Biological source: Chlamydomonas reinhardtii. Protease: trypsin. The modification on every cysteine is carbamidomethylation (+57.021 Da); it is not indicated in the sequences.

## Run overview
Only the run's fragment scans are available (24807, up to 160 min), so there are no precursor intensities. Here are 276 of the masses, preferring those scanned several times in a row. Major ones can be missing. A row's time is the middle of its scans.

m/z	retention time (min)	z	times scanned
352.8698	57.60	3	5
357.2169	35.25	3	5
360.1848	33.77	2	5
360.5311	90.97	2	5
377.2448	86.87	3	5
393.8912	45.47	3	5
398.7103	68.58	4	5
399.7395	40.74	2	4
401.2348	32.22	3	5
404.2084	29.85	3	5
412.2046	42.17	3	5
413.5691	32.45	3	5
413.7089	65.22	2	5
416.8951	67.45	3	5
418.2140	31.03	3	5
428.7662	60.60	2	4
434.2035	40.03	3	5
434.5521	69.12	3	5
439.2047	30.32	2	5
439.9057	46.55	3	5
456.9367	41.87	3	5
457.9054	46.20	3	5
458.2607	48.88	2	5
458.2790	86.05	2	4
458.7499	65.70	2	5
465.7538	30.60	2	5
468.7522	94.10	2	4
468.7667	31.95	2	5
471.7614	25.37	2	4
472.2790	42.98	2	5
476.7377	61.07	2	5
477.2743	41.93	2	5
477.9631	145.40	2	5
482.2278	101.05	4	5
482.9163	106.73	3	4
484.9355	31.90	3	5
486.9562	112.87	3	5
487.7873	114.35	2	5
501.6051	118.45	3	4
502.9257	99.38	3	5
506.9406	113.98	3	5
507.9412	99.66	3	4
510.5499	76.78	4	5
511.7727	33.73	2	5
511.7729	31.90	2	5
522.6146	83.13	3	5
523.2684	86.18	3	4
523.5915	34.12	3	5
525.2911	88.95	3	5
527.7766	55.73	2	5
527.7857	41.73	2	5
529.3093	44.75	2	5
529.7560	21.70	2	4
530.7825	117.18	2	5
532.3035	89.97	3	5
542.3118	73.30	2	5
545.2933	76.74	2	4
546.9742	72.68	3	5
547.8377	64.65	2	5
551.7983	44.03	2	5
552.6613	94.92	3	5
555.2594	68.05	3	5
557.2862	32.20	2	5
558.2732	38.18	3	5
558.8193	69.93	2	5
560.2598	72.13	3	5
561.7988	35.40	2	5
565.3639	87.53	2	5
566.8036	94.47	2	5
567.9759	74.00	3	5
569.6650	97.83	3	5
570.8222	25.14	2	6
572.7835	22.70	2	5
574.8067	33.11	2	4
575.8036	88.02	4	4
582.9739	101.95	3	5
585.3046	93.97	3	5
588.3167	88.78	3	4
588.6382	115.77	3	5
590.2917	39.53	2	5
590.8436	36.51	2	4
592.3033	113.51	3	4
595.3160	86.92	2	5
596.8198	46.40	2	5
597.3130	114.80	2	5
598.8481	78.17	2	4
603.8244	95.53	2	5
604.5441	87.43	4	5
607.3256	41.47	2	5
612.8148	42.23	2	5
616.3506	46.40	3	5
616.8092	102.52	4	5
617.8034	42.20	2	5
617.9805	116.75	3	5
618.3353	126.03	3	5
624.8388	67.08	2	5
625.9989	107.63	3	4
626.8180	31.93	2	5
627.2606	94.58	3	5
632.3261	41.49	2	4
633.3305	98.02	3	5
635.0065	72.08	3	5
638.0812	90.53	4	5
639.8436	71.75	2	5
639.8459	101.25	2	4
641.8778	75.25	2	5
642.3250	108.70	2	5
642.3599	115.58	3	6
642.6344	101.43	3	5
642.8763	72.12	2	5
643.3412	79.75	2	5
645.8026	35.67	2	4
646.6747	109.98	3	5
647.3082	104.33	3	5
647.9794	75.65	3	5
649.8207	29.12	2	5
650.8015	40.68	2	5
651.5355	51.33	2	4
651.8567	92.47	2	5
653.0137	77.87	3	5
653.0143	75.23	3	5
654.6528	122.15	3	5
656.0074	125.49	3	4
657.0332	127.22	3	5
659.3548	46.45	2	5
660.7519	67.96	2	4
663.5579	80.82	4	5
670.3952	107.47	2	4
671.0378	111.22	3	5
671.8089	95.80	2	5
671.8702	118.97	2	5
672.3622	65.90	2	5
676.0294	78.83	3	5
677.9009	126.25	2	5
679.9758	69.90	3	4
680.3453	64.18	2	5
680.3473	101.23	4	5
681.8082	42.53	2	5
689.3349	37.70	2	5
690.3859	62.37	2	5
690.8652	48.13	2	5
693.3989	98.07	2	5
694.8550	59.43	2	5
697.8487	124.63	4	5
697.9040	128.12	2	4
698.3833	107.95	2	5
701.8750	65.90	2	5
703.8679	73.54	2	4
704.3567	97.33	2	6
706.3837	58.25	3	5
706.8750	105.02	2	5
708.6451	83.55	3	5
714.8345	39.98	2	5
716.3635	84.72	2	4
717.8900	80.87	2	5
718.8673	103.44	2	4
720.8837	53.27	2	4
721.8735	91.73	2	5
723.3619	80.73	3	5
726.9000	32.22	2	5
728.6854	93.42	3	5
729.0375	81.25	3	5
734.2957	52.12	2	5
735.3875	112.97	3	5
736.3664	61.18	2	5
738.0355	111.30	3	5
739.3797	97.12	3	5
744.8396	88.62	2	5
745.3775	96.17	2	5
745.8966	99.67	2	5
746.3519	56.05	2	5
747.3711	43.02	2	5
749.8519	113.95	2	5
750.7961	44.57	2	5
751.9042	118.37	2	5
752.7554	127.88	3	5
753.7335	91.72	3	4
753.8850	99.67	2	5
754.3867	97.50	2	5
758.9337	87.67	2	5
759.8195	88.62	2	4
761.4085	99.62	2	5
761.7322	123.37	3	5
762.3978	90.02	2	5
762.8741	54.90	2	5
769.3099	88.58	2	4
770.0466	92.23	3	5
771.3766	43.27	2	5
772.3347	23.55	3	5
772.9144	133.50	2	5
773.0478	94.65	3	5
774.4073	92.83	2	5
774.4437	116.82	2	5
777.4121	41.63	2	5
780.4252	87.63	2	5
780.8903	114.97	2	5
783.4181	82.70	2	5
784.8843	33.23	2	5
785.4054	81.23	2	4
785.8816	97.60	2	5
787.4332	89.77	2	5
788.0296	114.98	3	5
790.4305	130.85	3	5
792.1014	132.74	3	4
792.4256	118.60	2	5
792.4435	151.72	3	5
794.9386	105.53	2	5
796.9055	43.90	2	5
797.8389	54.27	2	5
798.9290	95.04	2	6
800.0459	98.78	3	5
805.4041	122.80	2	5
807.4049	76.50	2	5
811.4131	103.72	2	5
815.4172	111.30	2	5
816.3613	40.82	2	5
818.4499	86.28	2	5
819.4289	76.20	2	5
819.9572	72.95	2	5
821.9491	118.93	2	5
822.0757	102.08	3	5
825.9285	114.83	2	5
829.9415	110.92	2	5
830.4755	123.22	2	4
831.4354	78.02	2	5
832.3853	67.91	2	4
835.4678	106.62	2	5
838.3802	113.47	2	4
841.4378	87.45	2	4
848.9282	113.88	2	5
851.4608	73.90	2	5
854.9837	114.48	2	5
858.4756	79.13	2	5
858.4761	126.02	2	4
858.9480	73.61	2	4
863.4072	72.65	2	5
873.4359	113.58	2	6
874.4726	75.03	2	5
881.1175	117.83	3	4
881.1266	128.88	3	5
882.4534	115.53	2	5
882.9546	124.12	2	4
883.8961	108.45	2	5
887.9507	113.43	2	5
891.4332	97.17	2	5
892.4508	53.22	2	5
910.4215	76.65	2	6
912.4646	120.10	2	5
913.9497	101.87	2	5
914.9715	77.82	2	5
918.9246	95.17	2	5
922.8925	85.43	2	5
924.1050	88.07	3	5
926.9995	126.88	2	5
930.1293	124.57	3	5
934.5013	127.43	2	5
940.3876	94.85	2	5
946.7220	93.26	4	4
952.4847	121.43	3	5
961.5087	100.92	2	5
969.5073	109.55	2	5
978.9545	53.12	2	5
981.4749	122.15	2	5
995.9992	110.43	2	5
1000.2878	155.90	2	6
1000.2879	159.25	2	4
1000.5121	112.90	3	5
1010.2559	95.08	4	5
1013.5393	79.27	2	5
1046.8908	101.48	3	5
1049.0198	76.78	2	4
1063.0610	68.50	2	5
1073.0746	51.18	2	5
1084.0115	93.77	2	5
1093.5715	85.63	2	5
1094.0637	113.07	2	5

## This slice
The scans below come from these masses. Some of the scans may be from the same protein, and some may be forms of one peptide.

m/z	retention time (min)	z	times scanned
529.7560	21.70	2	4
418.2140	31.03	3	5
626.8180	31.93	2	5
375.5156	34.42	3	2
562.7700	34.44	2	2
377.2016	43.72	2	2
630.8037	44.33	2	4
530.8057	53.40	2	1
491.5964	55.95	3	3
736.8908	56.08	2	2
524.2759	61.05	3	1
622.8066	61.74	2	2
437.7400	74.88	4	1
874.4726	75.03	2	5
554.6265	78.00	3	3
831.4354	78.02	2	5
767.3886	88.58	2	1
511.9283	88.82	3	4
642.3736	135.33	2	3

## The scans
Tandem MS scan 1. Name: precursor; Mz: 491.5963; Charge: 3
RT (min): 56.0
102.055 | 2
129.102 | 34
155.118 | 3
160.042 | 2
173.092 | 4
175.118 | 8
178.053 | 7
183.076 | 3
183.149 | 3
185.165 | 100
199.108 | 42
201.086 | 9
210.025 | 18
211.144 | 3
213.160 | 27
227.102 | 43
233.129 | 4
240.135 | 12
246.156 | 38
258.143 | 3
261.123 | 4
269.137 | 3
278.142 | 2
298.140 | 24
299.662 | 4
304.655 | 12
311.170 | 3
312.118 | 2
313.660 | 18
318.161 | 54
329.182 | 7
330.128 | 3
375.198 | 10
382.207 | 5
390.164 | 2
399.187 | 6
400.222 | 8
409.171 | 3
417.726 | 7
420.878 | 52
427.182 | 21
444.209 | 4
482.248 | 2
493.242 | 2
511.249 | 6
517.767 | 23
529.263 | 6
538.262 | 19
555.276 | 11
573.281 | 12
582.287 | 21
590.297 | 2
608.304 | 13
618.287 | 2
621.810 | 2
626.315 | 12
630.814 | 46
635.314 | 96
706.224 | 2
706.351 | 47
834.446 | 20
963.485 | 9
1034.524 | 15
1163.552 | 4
Shortlist:
* VLPEAEKAPYEAR, probability 0.99
Protein: HMG box domain-containing protein (CHLRE_17g702650v5, A0A2K3CP12)
Ion assignments:
- 175.118: y1
- 246.156: y2
- 375.198: y3
- 538.262: y4
- 635.314: y5
- 318.161: y5²⁺
- 706.351: y6
- 834.446: y7
- 417.726: y7²⁺
- 963.485: y8
- 482.248: y8²⁺
- 1034.524: y9
- 517.767: y9²⁺
- 582.287: y10²⁺
- 630.814: y11²⁺
- 420.878: y11³⁺
- 213.160: b2
- 261.123: y4-NH3²⁺
- 618.287: y5-NH3
- 573.281: y10-H2O²⁺
- 621.810: y11-H2O²⁺
- 185.165: a2
- 173.092: int. EA-CO
- 183.076: int. EA-H2O
- 183.149: int. LP-CO
- 199.108: int. PE-CO
- 201.086: int. EA
- 211.144: int. LP
- 227.102: int. PE
- 240.135: int. EK-H2O
- 258.143: int. EK
- 298.140: int. PEA
- 311.170: int. AEK-H2O
- 312.118: int. EAE-H2O
- 329.182: int. AEK
- 330.128: int. EAE
- 390.164: int. PYE
- 400.222: int. AEKA
- 427.182: int. PEAE
- 555.276: int. PEAEK
- 626.315: int. PEAEKA
- 102.055: immonium E

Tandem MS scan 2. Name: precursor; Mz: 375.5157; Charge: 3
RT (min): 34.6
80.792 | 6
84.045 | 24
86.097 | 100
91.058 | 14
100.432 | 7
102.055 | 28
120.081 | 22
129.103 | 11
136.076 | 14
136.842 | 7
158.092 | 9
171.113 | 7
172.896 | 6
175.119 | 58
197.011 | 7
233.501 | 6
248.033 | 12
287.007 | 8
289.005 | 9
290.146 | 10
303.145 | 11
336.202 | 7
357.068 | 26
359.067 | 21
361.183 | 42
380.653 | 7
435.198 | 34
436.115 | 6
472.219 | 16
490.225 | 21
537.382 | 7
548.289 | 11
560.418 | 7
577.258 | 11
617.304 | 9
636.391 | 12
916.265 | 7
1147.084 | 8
Shortlist:
* YRDLSEADR, probability 0.99
Protein: HMG box domain-containing protein (CHLRE_17g702650v5, A0A2K3CP12)
Ion assignments:
- 175.119: y1
- 290.146: y2
- 361.183: y3
- 490.225: y4
- 577.258: y5
- 435.198: b3
- 548.289: b4
- 158.092: y1-NH3
- 472.219: y4-H2O
- 303.145: b2-NH3
- 617.304: b5-H2O
- 84.045: immonium E-H2O
- 86.097: immonium L/I
- 102.055: immonium E
- 136.076: immonium Y

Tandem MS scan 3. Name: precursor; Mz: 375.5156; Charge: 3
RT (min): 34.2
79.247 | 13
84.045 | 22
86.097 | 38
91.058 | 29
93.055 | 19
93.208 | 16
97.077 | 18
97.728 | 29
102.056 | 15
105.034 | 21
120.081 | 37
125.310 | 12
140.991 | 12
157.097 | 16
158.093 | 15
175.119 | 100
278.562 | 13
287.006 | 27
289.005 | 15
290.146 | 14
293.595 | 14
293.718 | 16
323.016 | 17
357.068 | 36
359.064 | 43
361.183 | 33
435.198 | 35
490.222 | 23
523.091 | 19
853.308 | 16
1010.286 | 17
The same precursor as scan 2 and at about the same time. The peaks in common include scan 2's b3, y1, y2, y3 and y4.
Shortlist:
* YRDLSEADR, probability 0.99
Protein: HMG box domain-containing protein (CHLRE_17g702650v5, A0A2K3CP12)
Ion assignments:
- 175.119: y1
- 290.146: y2
- 361.183: y3
- 490.222: y4
- 435.198: b3
- 158.093: y1-NH3
- 84.045: immonium E-H2O
- 86.097: immonium L/I
- 102.056: immonium E

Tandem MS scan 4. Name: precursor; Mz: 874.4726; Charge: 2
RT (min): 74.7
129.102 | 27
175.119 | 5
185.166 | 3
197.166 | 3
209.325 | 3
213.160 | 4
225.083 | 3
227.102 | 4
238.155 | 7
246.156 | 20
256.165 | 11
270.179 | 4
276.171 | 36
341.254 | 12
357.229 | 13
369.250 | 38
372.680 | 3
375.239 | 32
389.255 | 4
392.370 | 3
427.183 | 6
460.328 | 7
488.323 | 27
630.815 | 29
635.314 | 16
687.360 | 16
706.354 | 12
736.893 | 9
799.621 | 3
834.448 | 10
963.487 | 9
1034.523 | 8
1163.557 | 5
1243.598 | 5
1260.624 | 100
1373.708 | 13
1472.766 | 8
Relative to scan 1, this peptide measures about 275.16 Da heavier. Shared peaks include that scan's y1, y2, y5, y6, y7, y8, y9 and y11²⁺. Moved by the same mass: that scan's b2 to 488.323 (b4 here).
Shortlist:
* FKVLPEAEKAPYEAR, probability 0.99
Protein: HMG box domain-containing protein (CHLRE_17g702650v5, A0A2K3CP12)
Ion assignments:
- 175.119: y1
- 246.156: y2
- 635.314: y5
- 706.354: y6
- 834.448: y7
- 963.487: y8
- 1034.523: y9
- 1163.557: y10
- 1260.624: y11
- 630.815: y11²⁺
- 1373.708: y12
- 687.360: y12²⁺
- 1472.766: y13
- 736.893: y13²⁺
- 276.171: b2
- 375.239: b3
- 488.323: b4
- 1243.598: y11-NH3
- 357.229: b3-H2O
- 460.328: a4
- 185.166: int. VL-CO
- 213.160: int. VL
- 227.102: int. PE
- 341.254: int. KVL
- 427.183: int. PEAE

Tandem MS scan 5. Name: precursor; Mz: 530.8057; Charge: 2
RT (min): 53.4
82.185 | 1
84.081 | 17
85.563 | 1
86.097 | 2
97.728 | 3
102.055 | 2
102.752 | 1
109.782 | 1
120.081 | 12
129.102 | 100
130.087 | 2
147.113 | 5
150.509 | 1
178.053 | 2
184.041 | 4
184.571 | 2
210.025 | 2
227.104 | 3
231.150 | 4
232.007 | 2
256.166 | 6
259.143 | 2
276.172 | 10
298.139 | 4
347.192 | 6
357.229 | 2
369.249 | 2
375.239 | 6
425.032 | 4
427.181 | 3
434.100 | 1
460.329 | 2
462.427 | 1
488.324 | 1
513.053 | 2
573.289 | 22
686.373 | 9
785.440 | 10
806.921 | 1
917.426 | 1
Compared with scan 4, the neutral mass is about 687.33 Da lighter. Recurring here: scan 4's b2, b3 and b4. Moved by the same mass: scan 4's y7 to 147.113 (y1 here), y9 to 347.192 (y3 here), y11 to 573.289 (y5 here), y12 to 686.373 (y6 here).
Shortlist:
* FKVLPEAEK, probability 0.99
Protein: HMG box domain-containing protein (CHLRE_17g702650v5, A0A2K3CP12)
Ion assignments:
- 147.113: y1
- 347.192: y3
- 573.289: y5
- 686.373: y6
- 276.172: b2
- 375.239: b3
- 488.324: b4
- 129.102: y1-H2O
- 130.087: y1-NH3
- 259.143: b2-NH3
- 357.229: b3-H2O
- 460.329: a4
- 298.139: int. PEA
- 427.181: int. PEAE
- 84.081: immonium K-NH3
- 86.097: immonium L/I
- 102.055: immonium E
- 120.081: immonium F

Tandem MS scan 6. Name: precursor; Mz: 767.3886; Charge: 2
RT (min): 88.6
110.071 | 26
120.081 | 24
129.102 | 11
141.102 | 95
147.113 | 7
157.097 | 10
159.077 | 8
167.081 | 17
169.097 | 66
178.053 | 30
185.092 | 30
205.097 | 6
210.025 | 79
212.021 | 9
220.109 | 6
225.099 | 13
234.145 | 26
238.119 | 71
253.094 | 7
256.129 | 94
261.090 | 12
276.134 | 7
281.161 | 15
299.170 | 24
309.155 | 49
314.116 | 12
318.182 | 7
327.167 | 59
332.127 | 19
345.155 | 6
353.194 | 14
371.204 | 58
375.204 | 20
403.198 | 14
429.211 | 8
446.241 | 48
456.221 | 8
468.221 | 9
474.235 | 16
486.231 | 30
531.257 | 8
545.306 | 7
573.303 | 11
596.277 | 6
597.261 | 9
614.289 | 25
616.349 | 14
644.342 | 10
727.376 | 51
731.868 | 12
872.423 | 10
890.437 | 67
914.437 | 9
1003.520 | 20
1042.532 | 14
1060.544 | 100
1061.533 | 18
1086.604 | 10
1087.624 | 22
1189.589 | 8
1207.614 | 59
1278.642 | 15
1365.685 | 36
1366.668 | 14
Shortlist:
* APSAFGLYLQDHSK, probability 0.99
Protein: HMG box domain-containing protein (CHLRE_17g702650v5, A0A2K3CP12)
Ion assignments:
- 147.113: y1
- 234.145: y2
- 371.204: y3
- 486.231: y4
- 614.289: y5
- 727.376: y6
- 890.437: y7
- 1003.520: y8
- 1060.544: y9
- 1207.614: y10
- 1278.642: y11
- 1365.685: y12
- 731.868: y13²⁺
- 169.097: b2
- 256.129: b3
- 327.167: b4
- 474.235: b5
- 531.257: b6
- 644.342: b7
- 129.102: y1-H2O
- 353.194: y3-H2O
- 468.221: y4-H2O
- 596.277: y5-H2O
- 597.261: y5-NH3
- 872.423: y7-H2O
- 1042.532: y9-H2O
- 238.119: b3-H2O
- 309.155: b4-H2O
- 456.221: b5-H2O
- 141.102: a2
- 299.170: a4
- 446.241: a5
- 616.349: a7
- 157.097: int. PS-CO
- 159.077: int. SA
- 167.081: int. PS-H2O
- 185.092: int. PS
- 205.097: int. FG
- 225.099: int. HS
- 253.094: int. DH
- 276.134: int. AFG
- 318.182: int. FGL
- 403.198: int. PSAF
- 573.303: int. PSAFGL
- 110.071: immonium H
- 120.081: immonium F

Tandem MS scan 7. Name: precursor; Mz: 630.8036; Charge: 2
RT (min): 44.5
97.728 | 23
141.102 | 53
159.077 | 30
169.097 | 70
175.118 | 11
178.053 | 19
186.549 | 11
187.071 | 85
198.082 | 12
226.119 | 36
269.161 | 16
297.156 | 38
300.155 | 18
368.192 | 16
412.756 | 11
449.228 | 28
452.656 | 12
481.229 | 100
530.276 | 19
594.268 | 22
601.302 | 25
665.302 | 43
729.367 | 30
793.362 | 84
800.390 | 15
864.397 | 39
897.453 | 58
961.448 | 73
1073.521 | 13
Shortlist:
* DALPAGAASGM[+15.9949]QR, probability 0.99
Protein: HMG box domain-containing protein (CHLRE_17g702650v5, A0A2K3CP12)
Ion assignments:
- 175.118: y1
- 594.268: y5
- 665.302: y6
- 793.362: y8
- 864.397: y9
- 961.448: y10
- 481.229: y10²⁺
- 187.071: b2
- 300.155: b3
- 601.302: y6-CH4SO
- 729.367: y8-CH4SO
- 897.453: y10-CH4SO
- 449.228: y10-CH4SO²⁺
- 159.077: a2
- 141.102: int. PA-CO
- 169.097: int. PA
- 226.119: int. PAG
- 297.156: int. PAGA
- 368.192: int. PAGAA

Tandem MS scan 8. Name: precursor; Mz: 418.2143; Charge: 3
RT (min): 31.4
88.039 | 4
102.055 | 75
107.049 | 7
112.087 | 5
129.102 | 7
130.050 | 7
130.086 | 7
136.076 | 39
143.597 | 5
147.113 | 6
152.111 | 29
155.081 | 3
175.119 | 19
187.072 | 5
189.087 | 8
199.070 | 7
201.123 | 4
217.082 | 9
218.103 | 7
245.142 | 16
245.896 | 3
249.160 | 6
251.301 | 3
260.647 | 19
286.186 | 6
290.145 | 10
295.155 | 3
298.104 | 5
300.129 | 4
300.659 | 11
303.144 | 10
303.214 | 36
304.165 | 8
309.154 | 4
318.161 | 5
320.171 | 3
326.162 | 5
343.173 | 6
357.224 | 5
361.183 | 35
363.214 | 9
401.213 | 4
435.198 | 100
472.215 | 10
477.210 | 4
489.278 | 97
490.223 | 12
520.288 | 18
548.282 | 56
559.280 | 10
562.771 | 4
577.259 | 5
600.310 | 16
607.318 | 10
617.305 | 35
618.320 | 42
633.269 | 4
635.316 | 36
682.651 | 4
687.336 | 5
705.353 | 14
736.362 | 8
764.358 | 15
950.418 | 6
Compared with scan 2, this peptide measures about 128.10 Da heavier. Recurring here: that scan's b3 and b4. Shifted by that mass: that scan's y1 to 303.214 (y2 here), y3 to 489.278 (y4 here), y4 to 618.320 (y5 here), y5 to 705.353 (y6 here).
Shortlist:
* YRDLSEADRK, probability 0.99
Protein: HMG box domain-containing protein (CHLRE_17g702650v5, A0A2K3CP12)
Ion assignments:
- 147.113: y1
- 303.214: y2
- 152.111: y2²⁺
- 489.278: y4
- 245.142: y4²⁺
- 618.320: y5
- 705.353: y6
- 320.171: b2
- 435.198: b3
- 218.103: b3²⁺
- 548.282: b4
- 635.316: b5
- 318.161: b5²⁺
- 764.358: b6
- 950.418: b8
- 129.102: y1-H2O
- 130.086: y1-NH3
- 286.186: y2-NH3
- 143.597: y2-NH3²⁺
- 401.213: y3-NH3
- 600.310: y5-H2O
- 300.659: y5-H2O²⁺
- 687.336: y6-H2O
- 303.144: b2-NH3
- 617.305: b5-H2O
- 309.154: b5-H2O²⁺
- 520.288: a4
- 607.318: a5
- 736.362: a6
- 187.072: int. AD
- 189.087: int. SE-CO
- 199.070: int. SE-H2O
- 201.123: int. LS
- 217.082: int. SE
- 343.173: int. ADR
- 472.215: int. EADR
- 88.039: immonium D
- 102.055: immonium E
- 112.087: immonium R-NH3
- 136.076: immonium Y

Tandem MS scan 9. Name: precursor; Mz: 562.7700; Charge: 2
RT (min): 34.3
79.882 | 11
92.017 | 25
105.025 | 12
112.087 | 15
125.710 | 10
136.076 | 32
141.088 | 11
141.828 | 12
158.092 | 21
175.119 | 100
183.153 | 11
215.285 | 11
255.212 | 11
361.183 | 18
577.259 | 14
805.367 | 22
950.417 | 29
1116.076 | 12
The same neutral mass as scan 2, at another charge and at about the same time. The peaks in common include that scan's y1, y3 and y5.
Shortlist:
* YRDLSEADR, probability 0.98
Protein: HMG box domain-containing protein (CHLRE_17g702650v5, A0A2K3CP12)
Ion assignments:
- 175.119: y1
- 361.183: y3
- 577.259: y5
- 805.367: y7
- 950.417: b8
- 158.092: y1-NH3
- 112.087: immonium R-NH3
- 136.076: immonium Y

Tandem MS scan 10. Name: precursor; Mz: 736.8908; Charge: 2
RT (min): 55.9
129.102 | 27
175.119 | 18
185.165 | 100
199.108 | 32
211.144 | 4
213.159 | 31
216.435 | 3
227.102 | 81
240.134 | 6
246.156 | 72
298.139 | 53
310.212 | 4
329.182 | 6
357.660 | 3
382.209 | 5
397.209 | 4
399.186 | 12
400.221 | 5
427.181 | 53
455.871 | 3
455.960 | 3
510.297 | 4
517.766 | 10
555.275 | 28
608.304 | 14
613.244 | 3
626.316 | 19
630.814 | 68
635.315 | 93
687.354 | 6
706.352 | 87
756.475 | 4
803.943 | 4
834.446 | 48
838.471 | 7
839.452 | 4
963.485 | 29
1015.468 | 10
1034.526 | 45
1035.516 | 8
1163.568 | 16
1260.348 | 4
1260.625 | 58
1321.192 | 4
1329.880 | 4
Same neutral mass as scan 1, in a different charge state and at about the same time. Shared peaks include scan 1's y2, y5, y6, y7, y8, y9, y9²⁺ and y11²⁺.
Shortlist:
* VLPEAEKAPYEAR, probability 0.99
Protein: HMG box domain-containing protein (CHLRE_17g702650v5, A0A2K3CP12)
Ion assignments:
- 175.119: y1
- 246.156: y2
- 635.315: y5
- 706.352: y6
- 834.446: y7
- 963.485: y8
- 1034.526: y9
- 517.766: y9²⁺
- 1163.568: y10
- 1260.625: y11
- 630.814: y11²⁺
- 687.354: y12²⁺
- 213.159: b2
- 310.212: b3
- 510.297: b5
- 838.471: b8
- 185.165: a2
- 199.108: int. PE-CO
- 211.144: int. LP
- 227.102: int. PE
- 298.139: int. PEA
- 329.182: int. AEK
- 400.221: int. AEKA
- 427.181: int. PEAE
- 555.275: int. PEAEK
- 626.316: int. PEAEKA

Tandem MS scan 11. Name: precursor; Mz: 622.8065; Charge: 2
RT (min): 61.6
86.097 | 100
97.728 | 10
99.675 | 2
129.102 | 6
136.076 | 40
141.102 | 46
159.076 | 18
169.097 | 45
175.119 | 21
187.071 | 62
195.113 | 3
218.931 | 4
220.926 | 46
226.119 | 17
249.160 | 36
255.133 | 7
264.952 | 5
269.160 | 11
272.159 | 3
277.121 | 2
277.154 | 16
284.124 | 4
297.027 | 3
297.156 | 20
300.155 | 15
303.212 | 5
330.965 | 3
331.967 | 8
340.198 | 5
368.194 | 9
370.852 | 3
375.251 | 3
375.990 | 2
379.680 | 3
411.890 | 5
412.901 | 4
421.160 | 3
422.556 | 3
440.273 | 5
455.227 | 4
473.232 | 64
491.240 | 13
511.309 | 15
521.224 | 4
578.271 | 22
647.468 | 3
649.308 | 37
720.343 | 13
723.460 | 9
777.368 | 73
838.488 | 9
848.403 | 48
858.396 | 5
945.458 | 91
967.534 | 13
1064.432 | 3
Against scan 7, the neutral mass is about 15.99 Da lighter. Recurring here: that scan's b2, b3 and y1. Moved by the same mass: scan 7's y5 to 578.271, y6 to 649.308, y8 to 777.368, y9 to 848.403, y10 to 945.458.
Shortlist:
* DALPAGAASGMQR, probability 0.99
Protein: HMG box domain-containing protein (CHLRE_17g702650v5, A0A2K3CP12)
Ion assignments:
- 175.119: y1
- 491.240: y4
- 578.271: y5
- 649.308: y6
- 720.343: y7
- 777.368: y8
- 848.403: y9
- 945.458: y10
- 473.232: y10²⁺
- 187.071: b2
- 300.155: b3
- 159.076: a2
- 272.159: a3
- 141.102: int. PA-CO
- 169.097: int. PA
- 226.119: int. PAG
- 297.156: int. PAGA
- 368.194: int. PAGAA
- 455.227: int. PAGAAS
- 86.097: immonium L/I

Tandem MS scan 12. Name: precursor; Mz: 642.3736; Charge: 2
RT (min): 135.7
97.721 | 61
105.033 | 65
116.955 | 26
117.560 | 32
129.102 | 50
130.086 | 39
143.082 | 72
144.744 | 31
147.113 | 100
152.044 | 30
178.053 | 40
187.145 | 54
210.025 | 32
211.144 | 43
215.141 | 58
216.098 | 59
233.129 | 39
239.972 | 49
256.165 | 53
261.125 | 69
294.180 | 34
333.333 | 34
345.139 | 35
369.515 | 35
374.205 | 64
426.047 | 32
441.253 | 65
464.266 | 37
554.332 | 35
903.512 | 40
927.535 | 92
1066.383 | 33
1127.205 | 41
Shortlist:
* AALTPYILFFK, probability 0.99
Protein: HMG box domain-containing protein (CHLRE_17g702650v5, A0A2K3CP12)
Ion assignments:
- 147.113: y1
- 294.180: y2
- 441.253: y3
- 554.332: y4
- 927.535: y7
- 464.266: y7²⁺
- 143.082: b2
- 256.165: b3
- 129.102: y1-H2O
- 130.086: y1-NH3
- 374.205: int. PYI

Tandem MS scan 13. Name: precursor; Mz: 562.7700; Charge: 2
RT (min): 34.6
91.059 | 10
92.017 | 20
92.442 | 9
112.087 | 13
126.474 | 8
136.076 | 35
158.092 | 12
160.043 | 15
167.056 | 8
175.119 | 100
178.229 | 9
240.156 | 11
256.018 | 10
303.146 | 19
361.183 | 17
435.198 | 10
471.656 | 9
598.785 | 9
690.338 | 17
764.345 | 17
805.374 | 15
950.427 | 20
Same precursor as scan 9 and at about the same time. Recurring here: that scan's b8, y1, y3 and y7.
Shortlist:
* YRDLSEADR, probability 0.99
Protein: HMG box domain-containing protein (CHLRE_17g702650v5, A0A2K3CP12)
Ion assignments:
- 175.119: y1
- 361.183: y3
- 690.338: y6
- 805.374: y7
- 435.198: b3
- 764.345: b6
- 950.427: b8
- 158.092: y1-NH3
- 303.146: b2-NH3
- 112.087: immonium R-NH3
- 136.076: immonium Y

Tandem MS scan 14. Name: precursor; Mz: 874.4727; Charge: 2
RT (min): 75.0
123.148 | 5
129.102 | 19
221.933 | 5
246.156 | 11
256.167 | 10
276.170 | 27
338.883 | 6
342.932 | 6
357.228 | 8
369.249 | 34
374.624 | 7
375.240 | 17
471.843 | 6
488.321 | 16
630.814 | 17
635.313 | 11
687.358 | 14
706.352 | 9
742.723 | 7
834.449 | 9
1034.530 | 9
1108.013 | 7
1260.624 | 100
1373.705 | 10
Same precursor as scan 4 and at about the same time. The peaks in common include that scan's y5, y6, y7, y9, y11, y11²⁺, y12 and y12²⁺.
Shortlist:
* FKVLPEAEKAPYEAR, probability 0.99
Protein: HMG box domain-containing protein (CHLRE_17g702650v5, A0A2K3CP12)
Ion assignments:
- 246.156: y2
- 635.313: y5
- 706.352: y6
- 834.449: y7
- 1034.530: y9
- 1260.624: y11
- 630.814: y11²⁺
- 1373.705: y12
- 687.358: y12²⁺
- 276.170: b2
- 375.240: b3
- 488.321: b4
- 357.228: b3-H2O

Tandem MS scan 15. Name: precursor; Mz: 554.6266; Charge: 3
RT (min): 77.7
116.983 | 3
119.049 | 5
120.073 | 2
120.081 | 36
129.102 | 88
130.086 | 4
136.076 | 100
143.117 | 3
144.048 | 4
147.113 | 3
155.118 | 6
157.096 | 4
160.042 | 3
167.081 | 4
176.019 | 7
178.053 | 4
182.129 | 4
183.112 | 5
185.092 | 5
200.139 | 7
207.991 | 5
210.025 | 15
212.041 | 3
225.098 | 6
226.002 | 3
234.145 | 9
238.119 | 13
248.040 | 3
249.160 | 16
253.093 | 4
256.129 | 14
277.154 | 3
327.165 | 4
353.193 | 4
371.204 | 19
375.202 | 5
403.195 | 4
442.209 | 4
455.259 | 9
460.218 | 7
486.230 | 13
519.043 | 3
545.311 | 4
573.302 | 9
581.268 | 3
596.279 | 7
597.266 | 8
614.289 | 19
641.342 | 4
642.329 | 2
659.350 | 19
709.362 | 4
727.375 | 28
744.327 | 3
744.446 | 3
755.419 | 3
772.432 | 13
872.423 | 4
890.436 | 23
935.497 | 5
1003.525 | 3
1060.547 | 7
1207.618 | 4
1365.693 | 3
Compared with scan 6, the neutral mass is about 128.10 Da heavier. Shared peaks include scan 6's y4, y5, y6, y7, y8, y9, y10 and y12. Shifted by that mass: that scan's b4 to 455.259 (b5 here), b6 to 659.350 (b7 here), b7 to 772.432 (b8 here).
Shortlist:
* KAPSAFGLYLQDHSK, probability 0.99
Protein: HMG box domain-containing protein (CHLRE_17g702650v5, A0A2K3CP12)
Ion assignments:
- 147.113: y1
- 234.145: y2
- 371.204: y3
- 486.230: y4
- 614.289: y5
- 727.375: y6
- 890.436: y7
- 1003.525: y8
- 1060.547: y9
- 1207.618: y10
- 1365.693: y12
- 200.139: b2
- 455.259: b5
- 659.350: b7
- 772.432: b8
- 935.497: b9
- 129.102: y1-H2O
- 130.086: y1-NH3
- 353.193: y3-H2O
- 596.279: y5-H2O
- 597.266: y5-NH3
- 709.362: y6-H2O
- 872.423: y7-H2O
- 182.129: b2-H2O
- 183.112: b2-NH3
- 641.342: b7-H2O
- 642.329: b7-NH3
- 157.096: int. PS-CO
- 167.081: int. PS-H2O
- 185.092: int. PS
- 225.098: int. HS
- 238.119: int. APS-H2O
- 249.160: int. LY-CO
- 253.093: int. DH
- 256.129: int. APS
- 277.154: int. LY
- 327.165: int. APSA
- 403.195: int. PSAF
- 460.218: int. PSAFG
- 573.302: int. PSAFGL
- 120.081: immonium F
- 136.076: immonium Y

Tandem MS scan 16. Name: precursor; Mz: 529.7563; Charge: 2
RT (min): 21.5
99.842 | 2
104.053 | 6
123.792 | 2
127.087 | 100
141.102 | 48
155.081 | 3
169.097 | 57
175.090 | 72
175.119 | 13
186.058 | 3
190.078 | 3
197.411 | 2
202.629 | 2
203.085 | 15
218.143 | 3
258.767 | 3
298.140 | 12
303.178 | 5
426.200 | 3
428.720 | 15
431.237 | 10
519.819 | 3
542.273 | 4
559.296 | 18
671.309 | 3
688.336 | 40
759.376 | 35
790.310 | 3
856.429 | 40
Shortlist:
* AMPAEQQQR, probability 0.99
Protein: HMG box domain-containing protein (CHLRE_17g702650v5, A0A2K3CP12)
Ion assignments:
- 175.119: y1
- 303.178: y2
- 431.237: y3
- 559.296: y4
- 688.336: y5
- 759.376: y6
- 856.429: y7
- 428.720: y7²⁺
- 203.085: b2
- 542.273: y4-NH3
- 671.309: y5-NH3
- 175.090: a2
- 141.102: int. PA-CO
- 169.097: int. PA
- 298.140: int. PAE
- 426.200: int. PAEQ
- 104.053: immonium M

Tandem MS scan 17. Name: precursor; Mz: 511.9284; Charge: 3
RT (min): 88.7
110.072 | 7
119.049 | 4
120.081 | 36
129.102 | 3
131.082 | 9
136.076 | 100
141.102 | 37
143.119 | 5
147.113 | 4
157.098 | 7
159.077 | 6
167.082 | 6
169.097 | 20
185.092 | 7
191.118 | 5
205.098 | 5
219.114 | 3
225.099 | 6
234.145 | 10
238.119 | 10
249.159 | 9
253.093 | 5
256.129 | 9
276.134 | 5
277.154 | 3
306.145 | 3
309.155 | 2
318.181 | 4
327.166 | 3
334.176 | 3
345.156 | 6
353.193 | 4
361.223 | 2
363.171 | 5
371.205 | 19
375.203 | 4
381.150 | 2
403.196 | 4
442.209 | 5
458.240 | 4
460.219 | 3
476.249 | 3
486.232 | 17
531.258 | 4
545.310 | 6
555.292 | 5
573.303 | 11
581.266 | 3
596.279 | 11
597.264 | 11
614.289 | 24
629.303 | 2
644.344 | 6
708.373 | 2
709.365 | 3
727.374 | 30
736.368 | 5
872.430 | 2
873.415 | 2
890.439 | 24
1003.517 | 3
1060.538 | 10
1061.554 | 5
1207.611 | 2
The same neutral mass as scan 6, in a different charge state and at about the same time. Shared peaks include scan 6's y3, y4, y5, y6, y7, y8, y9 and y10.
Shortlist:
* APSAFGLYLQDHSK, probability 0.99
Protein: HMG box domain-containing protein (CHLRE_17g702650v5, A0A2K3CP12)
Ion assignments:
- 147.113: y1
- 234.145: y2
- 371.205: y3
- 486.232: y4
- 614.289: y5
- 727.374: y6
- 890.439: y7
- 1003.517: y8
- 1060.538: y9
- 1207.611: y10
- 169.097: b2
- 256.129: b3
- 327.166: b4
- 531.258: b6
- 644.344: b7
- 129.102: y1-H2O
- 353.193: y3-H2O
- 596.279: y5-H2O
- 597.264: y5-NH3
- 709.365: y6-H2O
- 872.430: y7-H2O
- 873.415: y7-NH3
- 238.119: b3-H2O
- 309.155: b4-H2O
- 141.102: a2
- 131.082: int. SA-CO
- 157.098: int. PS-CO
- 159.077: int. SA
- 167.082: int. PS-H2O
- 185.092: int. PS
- 191.118: int. AF-CO
- 205.098: int. FG
- 219.114: int. AF
- 225.099: int. HS
- 249.159: int. LY-CO
- 253.093: int. DH
- 276.134: int. AFG
- 277.154: int. LY
- 306.145: int. SAF
- 318.181: int. FGL
- 334.176: int. GLY
- 381.150: int. QDH
- 403.196: int. PSAF
- 460.219: int. PSAFG
- 573.303: int. PSAFGL
- 110.072: immonium H
- 120.081: immonium F
- 136.076: immonium Y

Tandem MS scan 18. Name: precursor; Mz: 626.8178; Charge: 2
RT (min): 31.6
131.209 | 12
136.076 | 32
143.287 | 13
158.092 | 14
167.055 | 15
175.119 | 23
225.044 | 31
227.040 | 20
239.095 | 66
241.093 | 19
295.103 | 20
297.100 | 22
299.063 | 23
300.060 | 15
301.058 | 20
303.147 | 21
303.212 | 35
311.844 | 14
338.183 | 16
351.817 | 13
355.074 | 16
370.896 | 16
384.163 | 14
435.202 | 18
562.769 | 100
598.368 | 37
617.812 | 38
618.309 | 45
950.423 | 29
The same neutral mass as scan 8, at another charge and at about the same time. Shared peaks include that scan's b3, b8, y2 and y5.
Shortlist:
* YRDLSEADRK, probability 0.90
Protein: HMG box domain-containing protein (CHLRE_17g702650v5, A0A2K3CP12)
Ion assignments:
- 303.212: y2
- 618.309: y5
- 435.202: b3
- 950.423: b8
- 303.147: b2-NH3
- 617.812: p-H2O²⁺
- 136.076: immonium Y

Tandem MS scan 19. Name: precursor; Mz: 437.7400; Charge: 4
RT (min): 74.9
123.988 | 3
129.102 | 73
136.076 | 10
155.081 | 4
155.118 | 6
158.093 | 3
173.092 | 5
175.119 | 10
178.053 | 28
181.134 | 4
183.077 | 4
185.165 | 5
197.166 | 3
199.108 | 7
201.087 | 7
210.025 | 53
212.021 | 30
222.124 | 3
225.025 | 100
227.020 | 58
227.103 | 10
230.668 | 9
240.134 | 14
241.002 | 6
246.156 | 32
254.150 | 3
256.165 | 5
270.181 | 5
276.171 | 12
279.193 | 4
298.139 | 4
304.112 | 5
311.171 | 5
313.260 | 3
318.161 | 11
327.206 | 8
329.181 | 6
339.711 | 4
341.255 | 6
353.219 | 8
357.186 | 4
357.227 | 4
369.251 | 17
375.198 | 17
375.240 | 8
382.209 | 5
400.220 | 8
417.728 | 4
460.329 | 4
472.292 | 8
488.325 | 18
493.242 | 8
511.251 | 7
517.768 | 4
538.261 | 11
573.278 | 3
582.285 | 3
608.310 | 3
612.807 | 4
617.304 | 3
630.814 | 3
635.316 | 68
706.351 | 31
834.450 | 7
Same neutral mass as scan 14, in a different charge state and at about the same time. Recurring here: scan 14's b2, b3, b4, y2, y5, y6, y7 and y11²⁺.
Shortlist:
* FKVLPEAEKAPYEAR, probability 0.99
Protein: HMG box domain-containing protein (CHLRE_17g702650v5, A0A2K3CP12)
Ion assignments:
- 175.119: y1
- 246.156: y2
- 375.198: y3
- 538.261: y4
- 635.316: y5
- 318.161: y5²⁺
- 706.351: y6
- 834.450: y7
- 417.728: y7²⁺
- 517.768: y9²⁺
- 582.285: y10²⁺
- 630.814: y11²⁺
- 276.171: b2
- 375.240: b3
- 488.325: b4
- 158.093: y1-NH3
- 357.186: y3-H2O
- 617.304: y5-H2O
- 573.278: y10-H2O²⁺
- 357.227: b3-H2O
- 460.329: a4
- 298.139: int. PEA
- 311.171: int. AEK-H2O
- 329.181: int. AEK
- 341.255: int. KVL
- 400.220: int. AEKA
- 136.076: immonium Y

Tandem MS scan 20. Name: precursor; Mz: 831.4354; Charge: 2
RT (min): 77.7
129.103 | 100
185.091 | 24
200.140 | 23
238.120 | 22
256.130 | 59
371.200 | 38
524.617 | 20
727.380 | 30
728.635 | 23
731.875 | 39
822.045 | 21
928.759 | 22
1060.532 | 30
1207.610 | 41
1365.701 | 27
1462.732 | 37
Same neutral mass as scan 15, at another charge and at about the same time. The peaks in common include that scan's b2, y3, y6, y9, y10 and y12.
Shortlist:
* KAPSAFGLYLQDHSK, probability 0.90
Protein: HMG box domain-containing protein (CHLRE_17g702650v5, A0A2K3CP12)
Ion assignments:
- 371.200: y3
- 727.380: y6
- 1060.532: y9
- 1207.610: y10
- 1365.701: y12
- 1462.732: y13
- 731.875: y13²⁺
- 200.140: b2
- 129.103: y1-H2O
- 185.091: int. PS
- 238.120: int. APS-H2O
- 256.130: int. APS

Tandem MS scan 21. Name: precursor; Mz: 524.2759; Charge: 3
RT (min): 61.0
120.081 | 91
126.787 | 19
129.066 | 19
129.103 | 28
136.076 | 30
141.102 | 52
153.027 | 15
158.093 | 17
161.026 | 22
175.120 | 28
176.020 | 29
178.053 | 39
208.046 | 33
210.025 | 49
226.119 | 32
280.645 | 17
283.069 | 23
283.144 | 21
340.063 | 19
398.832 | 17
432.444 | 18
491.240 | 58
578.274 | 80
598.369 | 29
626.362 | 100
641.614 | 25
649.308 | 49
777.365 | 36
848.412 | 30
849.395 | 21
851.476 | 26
Against scan 11, the neutral mass is about 326.21 Da heavier. The peaks in common include scan 11's y1, y4, y5, y6, y8 and y9. Shifted by that mass: that scan's b3 to 626.362 (b6 here).
Shortlist:
* AVRDALPAGAASGMQR, probability 0.99
Protein: HMG box domain-containing protein (CHLRE_17g702650v5, A0A2K3CP12)
Ion assignments:
- 175.120: y1
- 491.240: y4
- 578.274: y5
- 649.308: y6
- 777.365: y8
- 848.412: y9
- 626.362: b6
- 851.476: b9
- 158.093: y1-NH3
- 598.369: a6
- 226.119: int. PAG

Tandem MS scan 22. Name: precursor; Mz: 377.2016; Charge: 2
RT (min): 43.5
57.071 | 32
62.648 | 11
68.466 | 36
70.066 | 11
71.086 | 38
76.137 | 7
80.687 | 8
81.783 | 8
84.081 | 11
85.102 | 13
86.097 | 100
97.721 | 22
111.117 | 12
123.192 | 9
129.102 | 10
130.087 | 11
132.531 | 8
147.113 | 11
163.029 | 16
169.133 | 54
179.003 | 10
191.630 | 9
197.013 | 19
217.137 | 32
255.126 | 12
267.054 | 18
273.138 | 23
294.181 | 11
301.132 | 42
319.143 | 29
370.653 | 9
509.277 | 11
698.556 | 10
Shortlist:
* MLSAGFK, probability 0.55
Protein: Uncharacterized protein (CHLRE_02g114150v5, A0A2K3E352), if the peptide is right
Ion assignments:
- 147.113: y1
- 294.181: y2
- 509.277: y5
- 129.102: y1-H2O
- 130.087: y1-NH3
- 217.137: a2
- 84.081: immonium K-NH3
- 86.097: immonium L/I

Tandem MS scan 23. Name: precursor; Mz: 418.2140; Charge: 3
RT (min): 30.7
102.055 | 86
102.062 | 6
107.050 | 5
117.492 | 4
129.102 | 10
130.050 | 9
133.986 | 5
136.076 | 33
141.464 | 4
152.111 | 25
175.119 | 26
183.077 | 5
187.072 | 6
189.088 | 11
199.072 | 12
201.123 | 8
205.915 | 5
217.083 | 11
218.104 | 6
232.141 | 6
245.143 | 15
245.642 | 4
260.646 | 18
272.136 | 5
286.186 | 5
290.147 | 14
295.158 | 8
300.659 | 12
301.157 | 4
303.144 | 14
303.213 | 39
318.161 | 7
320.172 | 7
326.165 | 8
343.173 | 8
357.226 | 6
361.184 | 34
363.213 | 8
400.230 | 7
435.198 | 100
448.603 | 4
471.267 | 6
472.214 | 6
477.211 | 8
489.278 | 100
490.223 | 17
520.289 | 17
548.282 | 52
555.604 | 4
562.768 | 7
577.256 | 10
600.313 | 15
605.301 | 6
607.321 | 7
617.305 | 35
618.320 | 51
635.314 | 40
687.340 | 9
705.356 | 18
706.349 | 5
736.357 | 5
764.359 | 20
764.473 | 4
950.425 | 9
The same neutral mass as scan 18, in a different charge state. Recurring here: scan 18's b3, b8, y2 and y5.
Shortlist:
* YRDLSEADRK, probability 0.99
Protein: HMG box domain-containing protein (CHLRE_17g702650v5, A0A2K3CP12)
Ion assignments:
- 303.213: y2
- 152.111: y2²⁺
- 489.278: y4
- 245.143: y4²⁺
- 618.320: y5
- 705.356: y6
- 320.172: b2
- 435.198: b3
- 218.104: b3²⁺
- 548.282: b4
- 635.314: b5
- 318.161: b5²⁺
- 764.359: b6
- 950.425: b8
- 129.102: y1-H2O
- 286.186: y2-NH3
- 400.230: y3-H2O
- 471.267: y4-H2O
- 600.313: y5-H2O
- 300.659: y5-H2O²⁺
- 687.340: y6-H2O
- 303.144: b2-NH3
- 617.305: b5-H2O
- 520.289: a4
- 607.321: a5
- 187.072: int. AD
- 189.088: int. SE-CO
- 199.072: int. SE-H2O
- 201.123: int. LS
- 217.083: int. SE
- 272.136: int. RD
- 343.173: int. ADR
- 472.214: int. EADR
- 102.055: immonium E
- 136.076: immonium Y

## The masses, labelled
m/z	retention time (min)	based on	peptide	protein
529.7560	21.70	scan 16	AMPAEQQQR	HMG box domain-containing protein (A0A2K3CP12)
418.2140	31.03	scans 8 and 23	YRDLSEADRK	HMG box domain-containing protein (A0A2K3CP12)
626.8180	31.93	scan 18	YRDLSEADRK	HMG box domain-containing protein (A0A2K3CP12)
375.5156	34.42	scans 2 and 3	YRDLSEADR	HMG box domain-containing protein (A0A2K3CP12)
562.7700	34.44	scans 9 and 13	YRDLSEADR	HMG box domain-containing protein (A0A2K3CP12)
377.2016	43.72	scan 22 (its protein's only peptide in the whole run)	MLSAGFK (uncertain)	Uncharacterized protein (A0A2K3E352), if the peptide is right (rests on one peptide)
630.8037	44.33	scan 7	DALPAGAASGM[+15.9949]QR	HMG box domain-containing protein (A0A2K3CP12)
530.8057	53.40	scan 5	FKVLPEAEK	HMG box domain-containing protein (A0A2K3CP12)
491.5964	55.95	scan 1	VLPEAEKAPYEAR	HMG box domain-containing protein (A0A2K3CP12)
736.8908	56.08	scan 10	VLPEAEKAPYEAR	HMG box domain-containing protein (A0A2K3CP12)
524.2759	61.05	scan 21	AVRDALPAGAASGMQR	HMG box domain-containing protein (A0A2K3CP12)
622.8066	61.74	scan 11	DALPAGAASGMQR	HMG box domain-containing protein (A0A2K3CP12)
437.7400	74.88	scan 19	FKVLPEAEKAPYEAR	HMG box domain-containing protein (A0A2K3CP12)
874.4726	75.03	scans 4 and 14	FKVLPEAEKAPYEAR	HMG box domain-containing protein (A0A2K3CP12)
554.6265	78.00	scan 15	KAPSAFGLYLQDHSK	HMG box domain-containing protein (A0A2K3CP12)
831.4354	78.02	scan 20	KAPSAFGLYLQDHSK	HMG box domain-containing protein (A0A2K3CP12)
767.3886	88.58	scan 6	APSAFGLYLQDHSK	HMG box domain-containing protein (A0A2K3CP12)
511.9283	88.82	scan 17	APSAFGLYLQDHSK	HMG box domain-containing protein (A0A2K3CP12)
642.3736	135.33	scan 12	AALTPYILFFK	HMG box domain-containing protein (A0A2K3CP12)

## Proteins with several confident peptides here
- Scans 1, 2, 3, 4, 5, 6, 7, 8, 9, 10, 11, 12, 13, 14, 15, 16, 17, 18, 19, 20, 21 and 23: 11 peptides of HMG box domain-containing protein (CHLRE_17g702650v5, A0A2K3CP12). These scans cover residues 248-278, 290-304, 327-337 and 365-383 of its 403 residues.